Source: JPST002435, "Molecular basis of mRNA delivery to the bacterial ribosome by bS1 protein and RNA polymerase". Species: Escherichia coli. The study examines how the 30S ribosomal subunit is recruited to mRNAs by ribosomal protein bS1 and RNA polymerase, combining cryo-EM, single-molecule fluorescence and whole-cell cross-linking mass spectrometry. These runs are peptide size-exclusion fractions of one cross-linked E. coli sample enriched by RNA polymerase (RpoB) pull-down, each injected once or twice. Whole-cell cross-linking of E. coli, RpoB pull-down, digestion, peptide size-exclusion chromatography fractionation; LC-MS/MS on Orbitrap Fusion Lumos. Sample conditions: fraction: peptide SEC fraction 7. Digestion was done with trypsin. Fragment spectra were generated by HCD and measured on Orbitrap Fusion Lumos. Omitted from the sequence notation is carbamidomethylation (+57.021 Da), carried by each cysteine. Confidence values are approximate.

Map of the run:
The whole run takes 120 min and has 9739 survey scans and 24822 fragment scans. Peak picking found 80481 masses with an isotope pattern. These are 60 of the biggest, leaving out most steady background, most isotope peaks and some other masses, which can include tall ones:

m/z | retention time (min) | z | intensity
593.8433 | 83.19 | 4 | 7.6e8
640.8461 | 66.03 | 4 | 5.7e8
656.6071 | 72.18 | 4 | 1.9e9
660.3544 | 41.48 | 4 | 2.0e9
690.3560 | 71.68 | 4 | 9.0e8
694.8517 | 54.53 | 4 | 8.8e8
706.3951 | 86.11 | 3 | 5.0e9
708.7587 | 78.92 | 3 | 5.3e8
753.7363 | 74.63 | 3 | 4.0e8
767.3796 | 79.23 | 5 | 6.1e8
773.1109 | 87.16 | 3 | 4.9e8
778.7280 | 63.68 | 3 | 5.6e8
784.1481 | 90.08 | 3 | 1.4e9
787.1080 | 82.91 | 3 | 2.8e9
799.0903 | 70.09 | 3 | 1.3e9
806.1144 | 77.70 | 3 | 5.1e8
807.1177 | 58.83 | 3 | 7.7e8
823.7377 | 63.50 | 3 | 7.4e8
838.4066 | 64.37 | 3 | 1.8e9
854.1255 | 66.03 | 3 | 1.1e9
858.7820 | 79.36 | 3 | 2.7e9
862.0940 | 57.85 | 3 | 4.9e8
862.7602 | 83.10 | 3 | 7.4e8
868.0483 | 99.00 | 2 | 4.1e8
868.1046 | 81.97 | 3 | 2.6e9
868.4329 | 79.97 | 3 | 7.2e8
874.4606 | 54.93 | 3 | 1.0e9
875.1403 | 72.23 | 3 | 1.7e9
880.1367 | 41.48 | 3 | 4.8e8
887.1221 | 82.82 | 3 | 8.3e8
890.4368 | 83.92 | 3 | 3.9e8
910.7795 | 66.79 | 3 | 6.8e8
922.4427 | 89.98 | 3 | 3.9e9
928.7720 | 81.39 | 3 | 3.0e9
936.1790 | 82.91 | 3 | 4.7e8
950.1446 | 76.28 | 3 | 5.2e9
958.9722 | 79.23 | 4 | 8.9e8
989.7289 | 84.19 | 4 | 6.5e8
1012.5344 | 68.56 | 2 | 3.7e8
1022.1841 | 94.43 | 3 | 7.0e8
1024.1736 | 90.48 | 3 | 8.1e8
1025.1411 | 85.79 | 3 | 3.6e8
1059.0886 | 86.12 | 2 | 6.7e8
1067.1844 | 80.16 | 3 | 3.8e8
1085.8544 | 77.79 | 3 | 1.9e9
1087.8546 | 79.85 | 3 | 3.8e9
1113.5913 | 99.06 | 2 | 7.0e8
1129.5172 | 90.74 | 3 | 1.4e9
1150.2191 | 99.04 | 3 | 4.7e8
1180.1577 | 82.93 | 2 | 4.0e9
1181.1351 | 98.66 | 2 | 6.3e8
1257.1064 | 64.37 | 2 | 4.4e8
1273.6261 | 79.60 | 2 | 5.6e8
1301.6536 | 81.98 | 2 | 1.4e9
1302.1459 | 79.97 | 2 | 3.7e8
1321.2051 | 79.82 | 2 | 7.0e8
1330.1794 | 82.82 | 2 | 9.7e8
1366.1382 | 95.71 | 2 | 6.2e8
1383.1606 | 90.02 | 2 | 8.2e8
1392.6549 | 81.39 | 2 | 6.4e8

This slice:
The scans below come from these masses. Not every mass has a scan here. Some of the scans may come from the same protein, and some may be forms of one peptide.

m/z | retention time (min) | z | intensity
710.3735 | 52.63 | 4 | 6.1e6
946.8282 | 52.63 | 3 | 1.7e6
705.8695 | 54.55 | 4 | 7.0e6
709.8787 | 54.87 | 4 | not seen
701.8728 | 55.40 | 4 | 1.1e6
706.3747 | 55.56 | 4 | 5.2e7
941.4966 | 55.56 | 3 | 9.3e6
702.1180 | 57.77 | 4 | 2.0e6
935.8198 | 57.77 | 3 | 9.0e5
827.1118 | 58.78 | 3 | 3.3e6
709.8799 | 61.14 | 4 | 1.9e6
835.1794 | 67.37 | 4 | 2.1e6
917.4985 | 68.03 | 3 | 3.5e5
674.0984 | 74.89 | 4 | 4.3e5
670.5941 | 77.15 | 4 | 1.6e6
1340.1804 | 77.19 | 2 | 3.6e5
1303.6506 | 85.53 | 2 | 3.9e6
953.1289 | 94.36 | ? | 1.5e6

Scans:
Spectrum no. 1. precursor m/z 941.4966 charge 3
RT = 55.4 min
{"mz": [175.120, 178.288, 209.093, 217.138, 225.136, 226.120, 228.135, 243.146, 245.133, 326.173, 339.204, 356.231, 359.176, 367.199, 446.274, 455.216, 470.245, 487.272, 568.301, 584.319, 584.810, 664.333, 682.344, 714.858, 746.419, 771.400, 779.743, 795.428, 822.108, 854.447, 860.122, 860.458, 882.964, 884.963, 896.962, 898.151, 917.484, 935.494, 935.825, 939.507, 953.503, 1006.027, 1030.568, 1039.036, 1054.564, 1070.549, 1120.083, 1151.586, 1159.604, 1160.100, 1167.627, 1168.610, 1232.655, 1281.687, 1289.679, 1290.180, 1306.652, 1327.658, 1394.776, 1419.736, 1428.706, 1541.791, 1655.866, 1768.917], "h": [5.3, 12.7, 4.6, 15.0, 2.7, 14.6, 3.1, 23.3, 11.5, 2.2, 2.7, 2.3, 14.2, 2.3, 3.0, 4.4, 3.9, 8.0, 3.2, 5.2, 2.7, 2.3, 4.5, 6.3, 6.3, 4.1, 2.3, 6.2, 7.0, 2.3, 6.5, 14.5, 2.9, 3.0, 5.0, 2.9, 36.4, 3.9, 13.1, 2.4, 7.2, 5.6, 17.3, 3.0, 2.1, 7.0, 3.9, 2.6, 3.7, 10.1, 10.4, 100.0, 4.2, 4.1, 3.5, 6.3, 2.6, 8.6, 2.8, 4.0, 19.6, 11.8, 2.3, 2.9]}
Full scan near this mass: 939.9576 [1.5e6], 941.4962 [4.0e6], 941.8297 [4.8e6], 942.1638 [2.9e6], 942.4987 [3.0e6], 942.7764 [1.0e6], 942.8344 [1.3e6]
Matched peaks:
  175.120 y1+
  446.274 y4+
  746.419 y8+
  860.458 y9+
  917.484 y10+
  1030.568 y11+
  1167.627 y12+
  1327.658 y13+
  664.333 y13++
  1428.706 y14+
  714.858 y14++
  1541.791 y15+
  771.400 y15++
  1768.917 y17+
  884.963 y17++
  1006.027 y19++
  1070.549 y20++
  1120.083 y21++
  1232.655 y23++
  822.108 y23+++
  1289.679 y24++
  860.122 y24+++
  245.133 b2+
  359.176 b3+
  487.272 b4+
  584.319 b5+
  1054.564 b9+
  1168.610 b10+
  584.810 b10++
  1281.687 b11+
  1394.776 b12+
  1655.866 b14+
  896.962 b15++
  953.503 b16++
  1039.036 b18++
  1159.604 y22-H2O++
  1160.100 y22-NH3++
  470.245 b4-NH3+
  1151.586 b10-NH3+
  217.138 a2+
  935.494 p-H2O+++
  935.825 p-NH3+++
  228.135 int LN
  243.146 int NK
  326.173 int PVE
  356.231 int LNK
  455.216 int PVEE
  568.301 int PVEEL
  682.344 int PVEELN
  1290.180 y24++ M+1
Likeliest peptide: MLNKPVEELNIITCHLGNGGSVSAIR [99%]

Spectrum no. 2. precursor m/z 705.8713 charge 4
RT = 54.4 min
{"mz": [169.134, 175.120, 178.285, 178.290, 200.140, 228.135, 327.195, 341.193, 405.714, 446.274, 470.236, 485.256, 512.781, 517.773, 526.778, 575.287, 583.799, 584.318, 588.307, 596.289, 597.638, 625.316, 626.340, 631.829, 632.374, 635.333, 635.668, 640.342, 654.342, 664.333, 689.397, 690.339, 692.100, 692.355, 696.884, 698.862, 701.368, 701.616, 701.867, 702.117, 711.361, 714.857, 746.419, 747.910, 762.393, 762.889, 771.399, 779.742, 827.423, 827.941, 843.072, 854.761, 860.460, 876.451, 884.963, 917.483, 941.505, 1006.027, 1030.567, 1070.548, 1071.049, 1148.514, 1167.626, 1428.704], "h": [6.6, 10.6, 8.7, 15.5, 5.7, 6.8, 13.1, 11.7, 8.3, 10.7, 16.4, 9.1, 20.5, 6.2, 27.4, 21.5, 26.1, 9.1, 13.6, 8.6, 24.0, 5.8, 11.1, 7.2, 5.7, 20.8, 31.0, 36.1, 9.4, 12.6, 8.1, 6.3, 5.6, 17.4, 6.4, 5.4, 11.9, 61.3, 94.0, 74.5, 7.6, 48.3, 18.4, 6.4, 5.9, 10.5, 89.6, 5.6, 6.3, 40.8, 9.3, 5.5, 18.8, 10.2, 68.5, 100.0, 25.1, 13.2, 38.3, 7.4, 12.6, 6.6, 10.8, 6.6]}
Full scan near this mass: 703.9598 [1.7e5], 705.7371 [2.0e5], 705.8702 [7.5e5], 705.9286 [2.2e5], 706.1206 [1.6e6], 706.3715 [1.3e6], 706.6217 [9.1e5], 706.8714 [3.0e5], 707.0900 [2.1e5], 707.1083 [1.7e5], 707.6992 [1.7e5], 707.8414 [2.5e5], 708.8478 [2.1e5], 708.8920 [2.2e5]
Matched peaks: no ion series assigned
Likeliest peptide: no confident match

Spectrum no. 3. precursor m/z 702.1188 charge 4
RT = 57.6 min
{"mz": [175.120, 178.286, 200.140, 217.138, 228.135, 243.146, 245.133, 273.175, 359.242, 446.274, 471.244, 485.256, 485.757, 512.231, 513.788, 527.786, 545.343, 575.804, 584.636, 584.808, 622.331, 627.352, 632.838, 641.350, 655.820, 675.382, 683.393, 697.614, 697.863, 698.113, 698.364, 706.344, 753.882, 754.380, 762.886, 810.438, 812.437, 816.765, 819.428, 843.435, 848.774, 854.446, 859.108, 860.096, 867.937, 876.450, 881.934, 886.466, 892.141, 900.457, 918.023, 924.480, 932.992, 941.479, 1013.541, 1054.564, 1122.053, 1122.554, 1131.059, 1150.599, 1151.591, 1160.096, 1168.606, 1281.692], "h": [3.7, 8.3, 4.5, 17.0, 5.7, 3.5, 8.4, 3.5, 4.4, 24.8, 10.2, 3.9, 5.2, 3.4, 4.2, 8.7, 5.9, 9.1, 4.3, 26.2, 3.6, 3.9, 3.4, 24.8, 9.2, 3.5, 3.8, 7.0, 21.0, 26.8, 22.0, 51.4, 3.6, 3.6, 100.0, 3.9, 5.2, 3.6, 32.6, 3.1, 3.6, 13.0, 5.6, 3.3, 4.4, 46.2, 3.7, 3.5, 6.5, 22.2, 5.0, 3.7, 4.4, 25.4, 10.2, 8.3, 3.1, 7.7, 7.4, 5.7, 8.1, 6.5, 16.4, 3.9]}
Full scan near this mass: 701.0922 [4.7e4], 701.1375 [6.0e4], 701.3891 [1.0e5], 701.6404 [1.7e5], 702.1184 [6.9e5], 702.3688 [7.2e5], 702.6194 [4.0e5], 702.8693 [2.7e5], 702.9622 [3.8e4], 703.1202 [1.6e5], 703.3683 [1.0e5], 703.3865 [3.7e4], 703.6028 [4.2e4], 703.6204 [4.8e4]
Compared with scan 1, this peptide measures about 17.02 Da lighter. The peaks in common include that scan's b2+, b9+, b10+, b10++, b11+, y1+ and y4+. Moved by the same mass, divided by the ion's charge: scan 1's y9+ to 843.435, y10+ to 900.457, y11+ to 1013.541, y12+ to 1150.599, y13++ to 655.820.
Matched peaks:
  175.120 y1+
  359.242 y3+
  446.274 y4+
  545.343 y5+
  273.175 y5++
  843.435 y9+
  900.457 y10+
  1013.541 y11+
  1150.599 y12+
  575.804 y12++
  655.820 y13++
  706.344 y14++
  762.886 y15++
  819.428 y16++
  876.450 y17++
  584.636 y17+++
  932.992 y18++
  622.331 y18+++
  1160.096 y22++
  854.446 y24+++
  892.141 y25+++
  245.133 b2+
  683.393 b6+
  812.437 b7+
  941.479 b8+
  471.244 b8++
  1054.564 b9+
  527.786 b9++
  1168.606 b10+
  584.808 b10++
  1281.692 b11+
  641.350 b11++
  1131.059 b21++
  754.380 b21+++
  753.882 y15-H2O++
  867.937 y17-NH3++
  924.480 y18-NH3++
  1151.591 b10-NH3+
  632.838 b11-NH3++
  1122.053 b21-H2O++
  1122.554 b21-NH3++
  217.138 a2+
  697.614 p-H2O++++
  697.863 p-NH3++++
  200.140 int LN-CO
  228.135 int LN
  243.146 int NK
  512.231 int ITCH
  698.113 p-NH3++++ M+1
  698.364 p-NH3++++ M+2
Likeliest peptide: MLNKPVEELNIITCHLGN(-nh3)GGSVSAIR [70%]

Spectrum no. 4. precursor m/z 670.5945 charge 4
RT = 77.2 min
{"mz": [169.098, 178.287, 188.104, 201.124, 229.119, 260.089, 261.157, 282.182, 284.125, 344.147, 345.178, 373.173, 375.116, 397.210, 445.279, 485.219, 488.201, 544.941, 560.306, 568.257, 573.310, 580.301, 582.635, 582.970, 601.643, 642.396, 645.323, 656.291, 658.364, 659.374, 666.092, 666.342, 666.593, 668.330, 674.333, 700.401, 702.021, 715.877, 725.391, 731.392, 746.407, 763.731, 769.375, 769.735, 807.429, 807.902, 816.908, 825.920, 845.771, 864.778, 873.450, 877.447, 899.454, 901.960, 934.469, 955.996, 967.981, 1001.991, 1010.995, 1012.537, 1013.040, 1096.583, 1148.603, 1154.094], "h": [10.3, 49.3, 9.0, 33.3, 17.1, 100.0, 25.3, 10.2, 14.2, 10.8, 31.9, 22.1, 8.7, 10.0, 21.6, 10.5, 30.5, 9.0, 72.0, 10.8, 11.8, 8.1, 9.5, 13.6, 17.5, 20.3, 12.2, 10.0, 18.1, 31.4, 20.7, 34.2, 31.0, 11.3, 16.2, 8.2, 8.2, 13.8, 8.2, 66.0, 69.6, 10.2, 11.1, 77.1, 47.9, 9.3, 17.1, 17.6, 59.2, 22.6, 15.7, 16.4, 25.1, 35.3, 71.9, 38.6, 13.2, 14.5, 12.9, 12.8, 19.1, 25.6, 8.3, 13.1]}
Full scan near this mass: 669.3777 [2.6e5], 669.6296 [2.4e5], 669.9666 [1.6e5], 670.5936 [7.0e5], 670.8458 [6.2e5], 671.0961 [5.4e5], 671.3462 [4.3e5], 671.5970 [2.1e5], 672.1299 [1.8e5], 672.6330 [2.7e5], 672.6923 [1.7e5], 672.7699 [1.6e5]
Matched peaks:
  261.157 y2+
  445.279 y4+
  560.306 y5+
  659.374 y6+
  746.407 y7+
  877.447 y8+
  934.469 y9+
  1148.603 y11+
  825.920 y15++
  899.454 y16++
  955.996 y17++
  1012.537 y18++
  1096.583 y20++
  731.392 y20+++
  1154.094 y21++
  769.735 y21+++
  807.429 y22+++
  845.771 y23+++
  864.778 y24+++
  260.089 b3+
  373.173 b4+
  488.201 b5+
  656.291 b7+
  769.375 b8+
  816.908 b15++
  544.941 b15+++
  873.450 b16++
  582.635 b16+++
  901.960 b17++
  601.643 b17+++
  645.323 b18+++
  1010.995 b19++
  674.333 b19+++
  807.902 b15-H2O++
  1001.991 b19-H2O++
  345.178 a4+
  666.092 p-H2O++++
  666.342 p-NH3++++
  169.098 int PA
  201.124 int DI-CO
  229.119 int DI
  282.182 int PAI
  284.125 int DPA
  344.147 int DID
  397.210 int IDPA
  582.970 b16+++ M+1
  666.593 p-NH3++++ M+1
  1013.040 y18++ M+1
Likeliest peptide: SGDIDPAIIFHLHDTLGMSVDAINK [99%]

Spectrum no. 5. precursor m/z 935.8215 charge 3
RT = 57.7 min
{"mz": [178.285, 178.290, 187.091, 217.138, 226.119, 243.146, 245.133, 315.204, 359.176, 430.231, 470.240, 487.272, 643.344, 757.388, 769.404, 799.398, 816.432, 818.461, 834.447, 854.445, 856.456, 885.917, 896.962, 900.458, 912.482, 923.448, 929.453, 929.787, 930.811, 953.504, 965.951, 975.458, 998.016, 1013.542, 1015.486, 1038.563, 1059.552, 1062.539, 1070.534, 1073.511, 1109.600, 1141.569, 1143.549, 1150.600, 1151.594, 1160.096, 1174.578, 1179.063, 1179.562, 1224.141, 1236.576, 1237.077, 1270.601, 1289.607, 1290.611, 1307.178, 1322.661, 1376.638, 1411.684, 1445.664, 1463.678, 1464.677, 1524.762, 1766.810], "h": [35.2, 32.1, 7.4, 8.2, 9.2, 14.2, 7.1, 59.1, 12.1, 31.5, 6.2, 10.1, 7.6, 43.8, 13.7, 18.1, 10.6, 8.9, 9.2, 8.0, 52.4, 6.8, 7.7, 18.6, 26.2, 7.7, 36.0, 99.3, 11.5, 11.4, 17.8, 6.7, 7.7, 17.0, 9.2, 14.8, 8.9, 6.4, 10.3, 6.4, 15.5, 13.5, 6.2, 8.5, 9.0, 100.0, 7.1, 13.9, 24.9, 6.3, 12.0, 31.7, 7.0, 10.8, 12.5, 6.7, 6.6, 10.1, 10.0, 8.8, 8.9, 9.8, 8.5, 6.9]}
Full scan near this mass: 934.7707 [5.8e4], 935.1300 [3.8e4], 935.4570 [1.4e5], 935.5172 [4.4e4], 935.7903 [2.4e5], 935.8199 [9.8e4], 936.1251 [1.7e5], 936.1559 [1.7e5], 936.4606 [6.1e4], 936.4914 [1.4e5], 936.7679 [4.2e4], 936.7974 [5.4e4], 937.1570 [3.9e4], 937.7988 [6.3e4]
Matched peaks:
  900.458 y10+
  1013.542 y11+
  1150.600 y12+
  1411.684 y14+
  1524.762 y15+
  1160.096 y22++
  1224.141 y23++
  816.432 y23+++
  854.445 y24+++
  245.133 b2+
  359.176 b3+
  487.272 b4+
  896.962 b15++
  953.504 b16++
  470.240 b4-NH3+
  1307.178 b25-H2O++
  217.138 a2+
  1151.594 y12+ M+1
Likeliest peptide: MLNKPVEELNIITCHLGN(-nh3)GGSVSAIR [35%]

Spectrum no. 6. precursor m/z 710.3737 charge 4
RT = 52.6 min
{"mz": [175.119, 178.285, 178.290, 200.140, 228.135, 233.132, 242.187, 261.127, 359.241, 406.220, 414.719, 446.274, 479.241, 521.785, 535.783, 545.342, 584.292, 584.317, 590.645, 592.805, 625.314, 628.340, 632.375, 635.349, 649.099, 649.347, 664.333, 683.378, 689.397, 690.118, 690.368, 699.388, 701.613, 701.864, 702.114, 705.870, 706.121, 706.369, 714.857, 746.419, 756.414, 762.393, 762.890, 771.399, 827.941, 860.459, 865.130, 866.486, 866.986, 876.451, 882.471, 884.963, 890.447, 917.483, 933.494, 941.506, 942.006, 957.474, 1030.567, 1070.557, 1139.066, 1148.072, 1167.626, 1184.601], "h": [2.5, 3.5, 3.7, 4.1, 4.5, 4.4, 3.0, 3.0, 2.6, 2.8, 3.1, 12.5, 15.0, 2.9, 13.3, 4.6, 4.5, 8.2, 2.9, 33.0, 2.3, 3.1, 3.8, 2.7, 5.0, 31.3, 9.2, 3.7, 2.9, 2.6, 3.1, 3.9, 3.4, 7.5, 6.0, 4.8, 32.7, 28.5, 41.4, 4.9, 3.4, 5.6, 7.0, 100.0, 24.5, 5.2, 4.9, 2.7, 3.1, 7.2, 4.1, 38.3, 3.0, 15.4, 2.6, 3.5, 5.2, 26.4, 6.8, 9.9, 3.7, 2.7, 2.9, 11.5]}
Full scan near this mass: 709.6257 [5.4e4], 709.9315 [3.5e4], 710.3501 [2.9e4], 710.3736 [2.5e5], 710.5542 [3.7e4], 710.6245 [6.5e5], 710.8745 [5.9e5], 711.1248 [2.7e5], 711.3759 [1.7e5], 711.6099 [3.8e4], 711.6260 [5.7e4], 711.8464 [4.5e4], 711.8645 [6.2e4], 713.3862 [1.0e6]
Compared with scan 1, the neutral mass is about 16.00 Da heavier. The peaks in common include that scan's y9+, y10+, y11+, y12+, y13++, y14++, y15++ and y17++. Moved by the same mass, divided by the ion's charge: scan 1's b2+ to 261.127, b9+ to 1070.557, b10+ to 1184.601, b10++ to 592.805.
Matched peaks:
  175.119 y1+
  359.241 y3+
  446.274 y4+
  545.342 y5+
  632.375 y6+
  689.397 y7+
  746.419 y8+
  860.459 y9+
  917.483 y10+
  1030.567 y11+
  1167.626 y12+
  584.317 y12++
  664.333 y13++
  714.857 y14++
  771.399 y15++
  827.941 y16++
  884.963 y17++
  941.506 y18++
  261.127 b2+
  699.388 b6+
  414.719 b7++
  957.474 b8+
  479.241 b8++
  1070.557 b9+
  535.783 b9++
  1184.601 b10+
  592.805 b10++
  649.347 b11++
  756.414 b13++
  762.393 y15-H2O++
  762.890 y15-NH3++
  876.451 y17-NH3++
  584.292 b10-NH3++
  1139.066 b21-NH3++
  233.132 a2+
  705.870 p-H2O++++
  706.121 p-NH3++++
  200.140 int LN-CO
  228.135 int LN
  706.369 p-NH3++++ M+1
  942.006 y18++ M+1
Likeliest peptide: M(ox)LNKPVEELNIITCHLGNGGSVSAIR [99%]

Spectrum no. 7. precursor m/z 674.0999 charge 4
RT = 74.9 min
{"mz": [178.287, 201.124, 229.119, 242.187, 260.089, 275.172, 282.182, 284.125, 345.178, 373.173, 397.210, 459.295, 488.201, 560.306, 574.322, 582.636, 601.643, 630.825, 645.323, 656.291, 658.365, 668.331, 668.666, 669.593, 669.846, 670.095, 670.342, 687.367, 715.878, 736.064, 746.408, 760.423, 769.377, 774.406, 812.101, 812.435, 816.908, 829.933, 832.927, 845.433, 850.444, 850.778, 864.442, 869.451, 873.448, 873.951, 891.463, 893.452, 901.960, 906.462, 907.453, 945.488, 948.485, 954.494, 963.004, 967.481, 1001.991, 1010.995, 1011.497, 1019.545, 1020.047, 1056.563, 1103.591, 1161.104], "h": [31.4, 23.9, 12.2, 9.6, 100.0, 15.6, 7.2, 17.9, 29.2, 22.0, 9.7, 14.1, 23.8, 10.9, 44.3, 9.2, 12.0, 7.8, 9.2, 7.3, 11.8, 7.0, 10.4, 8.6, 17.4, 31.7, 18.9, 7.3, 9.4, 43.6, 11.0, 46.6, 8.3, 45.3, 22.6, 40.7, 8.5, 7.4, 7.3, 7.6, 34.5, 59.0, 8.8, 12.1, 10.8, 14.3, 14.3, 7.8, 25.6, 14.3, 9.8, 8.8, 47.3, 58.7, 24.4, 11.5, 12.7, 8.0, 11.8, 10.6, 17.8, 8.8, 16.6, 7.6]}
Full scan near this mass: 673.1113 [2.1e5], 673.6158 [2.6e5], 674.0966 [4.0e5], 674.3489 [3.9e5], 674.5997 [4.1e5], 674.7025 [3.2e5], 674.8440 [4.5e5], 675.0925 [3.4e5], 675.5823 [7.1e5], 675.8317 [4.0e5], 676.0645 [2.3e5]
Matched peaks: no ion series assigned
Likeliest peptide: no reliable match

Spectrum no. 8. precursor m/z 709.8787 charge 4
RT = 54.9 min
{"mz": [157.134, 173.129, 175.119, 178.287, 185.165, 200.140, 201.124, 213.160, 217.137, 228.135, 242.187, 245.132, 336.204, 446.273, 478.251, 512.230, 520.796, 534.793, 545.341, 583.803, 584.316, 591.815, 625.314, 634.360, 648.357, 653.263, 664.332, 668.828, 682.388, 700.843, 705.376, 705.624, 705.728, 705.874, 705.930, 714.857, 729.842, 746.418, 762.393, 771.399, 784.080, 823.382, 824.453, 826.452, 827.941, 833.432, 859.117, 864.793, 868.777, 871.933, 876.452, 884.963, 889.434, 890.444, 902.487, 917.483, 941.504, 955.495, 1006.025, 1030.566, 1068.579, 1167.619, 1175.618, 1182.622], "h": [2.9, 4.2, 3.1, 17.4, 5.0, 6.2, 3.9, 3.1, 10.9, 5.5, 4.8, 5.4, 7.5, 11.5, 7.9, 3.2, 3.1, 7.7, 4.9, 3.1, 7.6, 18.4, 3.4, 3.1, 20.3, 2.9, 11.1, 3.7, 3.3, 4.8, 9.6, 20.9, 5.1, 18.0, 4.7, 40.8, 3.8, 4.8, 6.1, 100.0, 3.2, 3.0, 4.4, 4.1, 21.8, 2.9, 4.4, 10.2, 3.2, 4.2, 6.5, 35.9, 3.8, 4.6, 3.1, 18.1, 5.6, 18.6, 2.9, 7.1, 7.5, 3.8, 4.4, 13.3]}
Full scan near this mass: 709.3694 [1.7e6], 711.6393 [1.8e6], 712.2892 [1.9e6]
Relative to scan 1, the neutral mass is about 14.02 Da heavier. The peaks in common include scan 1's y10+, y11+, y12+, y13++, y14++, y15++, y17++ and y19++. Shifted by that mass, divided by the ion's charge: that scan's b9+ to 1068.579, b10+ to 1182.622, b10++ to 591.815, y24+++ to 864.793.
Matched peaks:
  175.119 y1+
  446.273 y4+
  545.341 y5+
  746.418 y8+
  917.483 y10+
  1030.566 y11+
  1167.619 y12+
  664.332 y13++
  714.857 y14++
  771.399 y15++
  827.941 y16++
  884.963 y17++
  941.504 y18++
  1006.025 y19++
  1175.618 y22++
  784.080 y22+++
  864.793 y24+++
  902.487 y25+++
  245.132 b2+
  826.452 b7+
  955.495 b8+
  478.251 b8++
  1068.579 b9+
  534.793 b9++
  1182.622 b10+
  591.815 b10++
  648.357 b11++
  762.393 y15-H2O++
  876.452 y17-NH3++
  217.137 a2+
  705.376 p-H2O++++
  705.624 p-NH3++++
  200.140 int LN-CO
  228.135 int LN
  512.230 int ITCH
  705.874 p-NH3++++ M+1
Likeliest peptide: MLNKPVE(me)ELNIITCHLGNGGSVSAIR [65%]; or MLNK(me)PVEELNIITCHLGNGGSVSAIR [10%]
The site of the modification is ambiguous.

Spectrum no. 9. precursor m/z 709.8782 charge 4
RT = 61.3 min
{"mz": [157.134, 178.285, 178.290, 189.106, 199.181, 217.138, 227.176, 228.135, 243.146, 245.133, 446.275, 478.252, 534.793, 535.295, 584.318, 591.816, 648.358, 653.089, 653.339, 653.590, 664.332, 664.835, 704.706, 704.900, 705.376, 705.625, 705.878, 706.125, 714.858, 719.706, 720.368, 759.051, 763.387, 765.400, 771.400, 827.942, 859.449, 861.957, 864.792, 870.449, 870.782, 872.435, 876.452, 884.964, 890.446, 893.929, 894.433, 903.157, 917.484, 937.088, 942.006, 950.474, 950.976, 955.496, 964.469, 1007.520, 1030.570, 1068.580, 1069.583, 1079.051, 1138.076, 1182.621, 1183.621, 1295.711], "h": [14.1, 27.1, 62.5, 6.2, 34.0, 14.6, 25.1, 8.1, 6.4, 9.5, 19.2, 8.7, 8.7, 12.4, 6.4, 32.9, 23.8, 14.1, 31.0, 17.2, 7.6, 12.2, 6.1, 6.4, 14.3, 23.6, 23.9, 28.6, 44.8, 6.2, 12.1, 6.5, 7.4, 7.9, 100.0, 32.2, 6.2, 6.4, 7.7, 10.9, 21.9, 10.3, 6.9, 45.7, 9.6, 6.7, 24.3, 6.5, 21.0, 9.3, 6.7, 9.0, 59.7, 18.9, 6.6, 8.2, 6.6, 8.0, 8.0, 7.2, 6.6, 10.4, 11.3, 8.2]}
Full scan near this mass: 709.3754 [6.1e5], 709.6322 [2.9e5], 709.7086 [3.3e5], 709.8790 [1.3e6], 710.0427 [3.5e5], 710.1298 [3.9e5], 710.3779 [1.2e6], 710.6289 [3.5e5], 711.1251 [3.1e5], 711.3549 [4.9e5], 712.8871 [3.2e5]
Matched peaks:
  446.275 y4+
  917.484 y10+
  1030.570 y11+
  664.332 y13++
  714.858 y14++
  771.400 y15++
  827.942 y16++
  884.964 y17++
  864.792 y24+++
  245.133 b2+
  955.496 b8+
  478.252 b8++
  1068.580 b9+
  534.793 b9++
  1182.621 b10+
  591.816 b10++
  1295.711 b11+
  648.358 b11++
  704.900 b12++
  876.452 y17-NH3++
  1138.076 b21-NH3++
  217.138 a2+
  705.376 p-H2O++++
  705.625 p-NH3++++
  199.181 int II-CO
  227.176 int II
  228.135 int LN
  243.146 int NK
  664.835 y13++ M+1
  705.878 p-NH3++++ M+1
  706.125 p-NH3++++ M+2
  1069.583 b9+ M+1
  1183.621 b10+ M+1
Likeliest peptide: MLNKPVEE(me)LNIITCHLGNGGSVSAIR [15%]; or MLNKPVE(me)ELNIITCHLGNGGSVSAIR [15%]; or MLNK(me)PVEELNIITCHLGNGGSVSAIR [10%]
The site of the modification is ambiguous.

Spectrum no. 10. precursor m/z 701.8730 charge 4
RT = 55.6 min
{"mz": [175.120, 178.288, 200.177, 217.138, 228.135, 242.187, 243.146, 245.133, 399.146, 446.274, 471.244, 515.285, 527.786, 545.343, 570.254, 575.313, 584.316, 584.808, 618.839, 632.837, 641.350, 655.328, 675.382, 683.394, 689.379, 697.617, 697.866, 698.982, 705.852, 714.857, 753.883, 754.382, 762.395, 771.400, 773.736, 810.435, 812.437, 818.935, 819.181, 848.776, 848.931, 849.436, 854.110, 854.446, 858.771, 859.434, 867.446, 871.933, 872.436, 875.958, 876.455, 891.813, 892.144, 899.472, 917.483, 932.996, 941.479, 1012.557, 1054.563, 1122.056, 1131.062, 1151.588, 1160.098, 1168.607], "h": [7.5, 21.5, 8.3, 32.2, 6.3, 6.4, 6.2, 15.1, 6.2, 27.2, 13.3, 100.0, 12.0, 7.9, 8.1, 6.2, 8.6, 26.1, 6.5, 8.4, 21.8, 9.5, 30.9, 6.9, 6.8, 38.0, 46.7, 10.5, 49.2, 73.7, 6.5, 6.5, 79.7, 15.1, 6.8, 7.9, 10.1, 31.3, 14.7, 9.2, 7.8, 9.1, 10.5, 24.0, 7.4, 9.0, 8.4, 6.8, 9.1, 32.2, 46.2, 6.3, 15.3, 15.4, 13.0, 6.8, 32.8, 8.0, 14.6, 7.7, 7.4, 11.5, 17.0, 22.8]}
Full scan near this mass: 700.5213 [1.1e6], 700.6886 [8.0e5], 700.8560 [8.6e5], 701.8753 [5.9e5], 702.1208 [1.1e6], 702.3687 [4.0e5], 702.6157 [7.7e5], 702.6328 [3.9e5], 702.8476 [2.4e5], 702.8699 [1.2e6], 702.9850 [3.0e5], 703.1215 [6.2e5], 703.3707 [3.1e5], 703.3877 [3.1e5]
Matched peaks: no ion series assigned
Likeliest peptide: none found

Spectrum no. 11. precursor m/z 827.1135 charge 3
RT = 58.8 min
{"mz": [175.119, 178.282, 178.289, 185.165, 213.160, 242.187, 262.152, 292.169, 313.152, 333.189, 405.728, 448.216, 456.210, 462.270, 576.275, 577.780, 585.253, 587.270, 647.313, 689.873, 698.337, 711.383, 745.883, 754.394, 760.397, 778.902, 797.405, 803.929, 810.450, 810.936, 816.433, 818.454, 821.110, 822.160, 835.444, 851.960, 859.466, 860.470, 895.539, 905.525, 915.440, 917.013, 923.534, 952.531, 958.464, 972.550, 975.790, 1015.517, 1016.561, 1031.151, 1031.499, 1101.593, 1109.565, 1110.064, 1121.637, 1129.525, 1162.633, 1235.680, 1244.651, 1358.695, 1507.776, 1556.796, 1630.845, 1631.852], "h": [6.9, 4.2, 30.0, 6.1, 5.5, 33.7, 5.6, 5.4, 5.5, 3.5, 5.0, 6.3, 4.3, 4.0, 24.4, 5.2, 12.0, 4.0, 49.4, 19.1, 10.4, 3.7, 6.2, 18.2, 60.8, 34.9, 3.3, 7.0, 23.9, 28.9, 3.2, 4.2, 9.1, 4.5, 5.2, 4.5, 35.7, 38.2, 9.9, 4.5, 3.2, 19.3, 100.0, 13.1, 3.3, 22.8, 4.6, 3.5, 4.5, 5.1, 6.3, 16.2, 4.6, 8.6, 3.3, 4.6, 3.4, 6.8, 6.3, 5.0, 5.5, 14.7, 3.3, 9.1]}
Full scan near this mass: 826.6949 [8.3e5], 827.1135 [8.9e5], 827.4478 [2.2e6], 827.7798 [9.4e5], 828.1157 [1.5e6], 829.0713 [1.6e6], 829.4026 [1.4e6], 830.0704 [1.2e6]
Matched peaks:
  175.119 y1+
  262.152 y2+
  333.189 y3+
  448.216 y4+
  576.275 y5+
  647.313 y6+
  760.397 y7+
  859.466 y8+
  972.550 y9+
  1101.593 y10+
  1244.651 y11+
  1358.695 y12+
  1556.796 y14+
  778.902 y14++
  835.444 y15++
  711.383 b7+
  810.450 b8+
  405.728 b8++
  923.534 b9+
  462.270 b9++
  1121.637 b11+
  1235.680 b12+
  689.873 b13++
  1507.776 b14+
  754.394 b14++
  810.936 b15++
  860.470 b16++
  917.013 b17++
  952.531 b18++
  1016.561 b19++
  905.525 b9-H2O+
  745.883 b14-NH3++
  851.960 b16-NH3++
  895.539 a9+
  821.110 p-H2O+++
  185.165 int VI-CO
  213.160 int VI
  313.152 int PTN
  456.210 int PTNE(me)
  585.253 int PTNE(me)E
  698.337 int PTNE(me)EL
Likeliest peptide: EGTRPAVVIPTNE(me)ELVIAQDASR [90%]

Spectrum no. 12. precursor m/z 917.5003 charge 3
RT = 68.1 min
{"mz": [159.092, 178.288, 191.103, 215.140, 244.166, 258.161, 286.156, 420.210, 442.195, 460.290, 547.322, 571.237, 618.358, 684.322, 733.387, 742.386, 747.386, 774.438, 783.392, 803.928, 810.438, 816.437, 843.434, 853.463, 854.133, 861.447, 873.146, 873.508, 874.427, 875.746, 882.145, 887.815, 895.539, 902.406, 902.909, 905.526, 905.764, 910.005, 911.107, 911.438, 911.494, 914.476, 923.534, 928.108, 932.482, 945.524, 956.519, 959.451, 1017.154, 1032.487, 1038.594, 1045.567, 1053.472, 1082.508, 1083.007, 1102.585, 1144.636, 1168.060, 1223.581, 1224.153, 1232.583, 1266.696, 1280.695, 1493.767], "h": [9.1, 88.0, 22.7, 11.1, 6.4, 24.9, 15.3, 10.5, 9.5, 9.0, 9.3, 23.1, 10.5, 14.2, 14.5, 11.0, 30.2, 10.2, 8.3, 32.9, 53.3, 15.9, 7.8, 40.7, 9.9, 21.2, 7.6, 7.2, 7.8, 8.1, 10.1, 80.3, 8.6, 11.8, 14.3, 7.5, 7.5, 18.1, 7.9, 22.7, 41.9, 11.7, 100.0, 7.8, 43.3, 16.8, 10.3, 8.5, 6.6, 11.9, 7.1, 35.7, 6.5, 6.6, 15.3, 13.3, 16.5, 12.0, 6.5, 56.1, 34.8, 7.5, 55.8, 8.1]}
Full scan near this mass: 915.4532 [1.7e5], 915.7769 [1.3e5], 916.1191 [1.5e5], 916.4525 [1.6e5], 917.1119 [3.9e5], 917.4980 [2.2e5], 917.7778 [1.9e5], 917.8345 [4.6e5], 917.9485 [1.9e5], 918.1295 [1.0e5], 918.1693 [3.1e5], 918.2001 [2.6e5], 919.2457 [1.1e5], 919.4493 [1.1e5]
Matched peaks:
  191.103 y2+
  460.290 y4+
  547.322 y5+
  618.358 y6+
  733.387 y7+
  861.447 y8+
  932.482 y9+
  1045.567 y10+
  1144.636 y11+
  914.476 y17++
  923.534 b9+
  1493.767 b14+
  747.386 b14++
  803.928 b15++
  853.463 b16++
  910.005 b17++
  945.524 b18++
  1102.585 b21++
  1224.153 b23++
  1280.695 b24++
  843.434 y8-H2O+
  905.526 b9-H2O+
  895.539 a9+
  911.494 p-H2O+++
  215.140 int LT
  442.195 int PTNE
  571.237 int PTNEE
  684.322 int PTNEEL
Likeliest peptide: EGTRPAVVIPTNEELVIAQDASRLTA [99%]

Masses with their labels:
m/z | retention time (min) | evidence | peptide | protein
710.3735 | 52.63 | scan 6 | M(ox)LNKPVEELNIITCHLGNGGSVSAIR | ackA
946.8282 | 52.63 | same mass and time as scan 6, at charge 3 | M(ox)LNKPVEELNIITCHLGNGGSVSAIR | ackA
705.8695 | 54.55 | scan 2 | no label | -
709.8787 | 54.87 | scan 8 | MLNKPVE(me)ELNIITCHLGNGGSVSAIR (uncertain) | ackA, if the peptide is right
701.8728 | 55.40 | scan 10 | no label | -
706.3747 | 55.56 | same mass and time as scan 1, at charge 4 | MLNKPVEELNIITCHLGNGGSVSAIR | ackA
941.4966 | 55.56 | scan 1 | MLNKPVEELNIITCHLGNGGSVSAIR | ackA
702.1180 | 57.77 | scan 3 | MLNKPVEELNIITCHLGN(-nh3)GGSVSAIR (uncertain) | ackA, if the peptide is right
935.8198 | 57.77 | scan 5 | MLNKPVEELNIITCHLGN(-nh3)GGSVSAIR (only a guess) | ackA, if the peptide is right
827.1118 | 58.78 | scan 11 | EGTRPAVVIPTNE(me)ELVIAQDASR | ackA
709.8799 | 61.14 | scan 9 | MLNKPVEE(me)LNIITCHLGNGGSVSAIR (only a guess) | ackA, if the peptide is right
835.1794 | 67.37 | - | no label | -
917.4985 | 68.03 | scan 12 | EGTRPAVVIPTNEELVIAQDASRLTA | ackA
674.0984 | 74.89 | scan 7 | no label | -
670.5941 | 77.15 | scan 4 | SGDIDPAIIFHLHDTLGMSVDAINK | ackA
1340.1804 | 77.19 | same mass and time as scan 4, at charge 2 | SGDIDPAIIFHLHDTLGMSVDAINK | ackA
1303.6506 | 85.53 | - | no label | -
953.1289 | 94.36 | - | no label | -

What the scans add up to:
- Scans 1, 4, 6, 11 and 12: 4 peptides of Acetate kinase (ackA, P0A6A5). These scans cover residues 196-221, 244-268 and 375-400 of its 400 residues. Scans 3, 5, 8 and 9 may belong here too.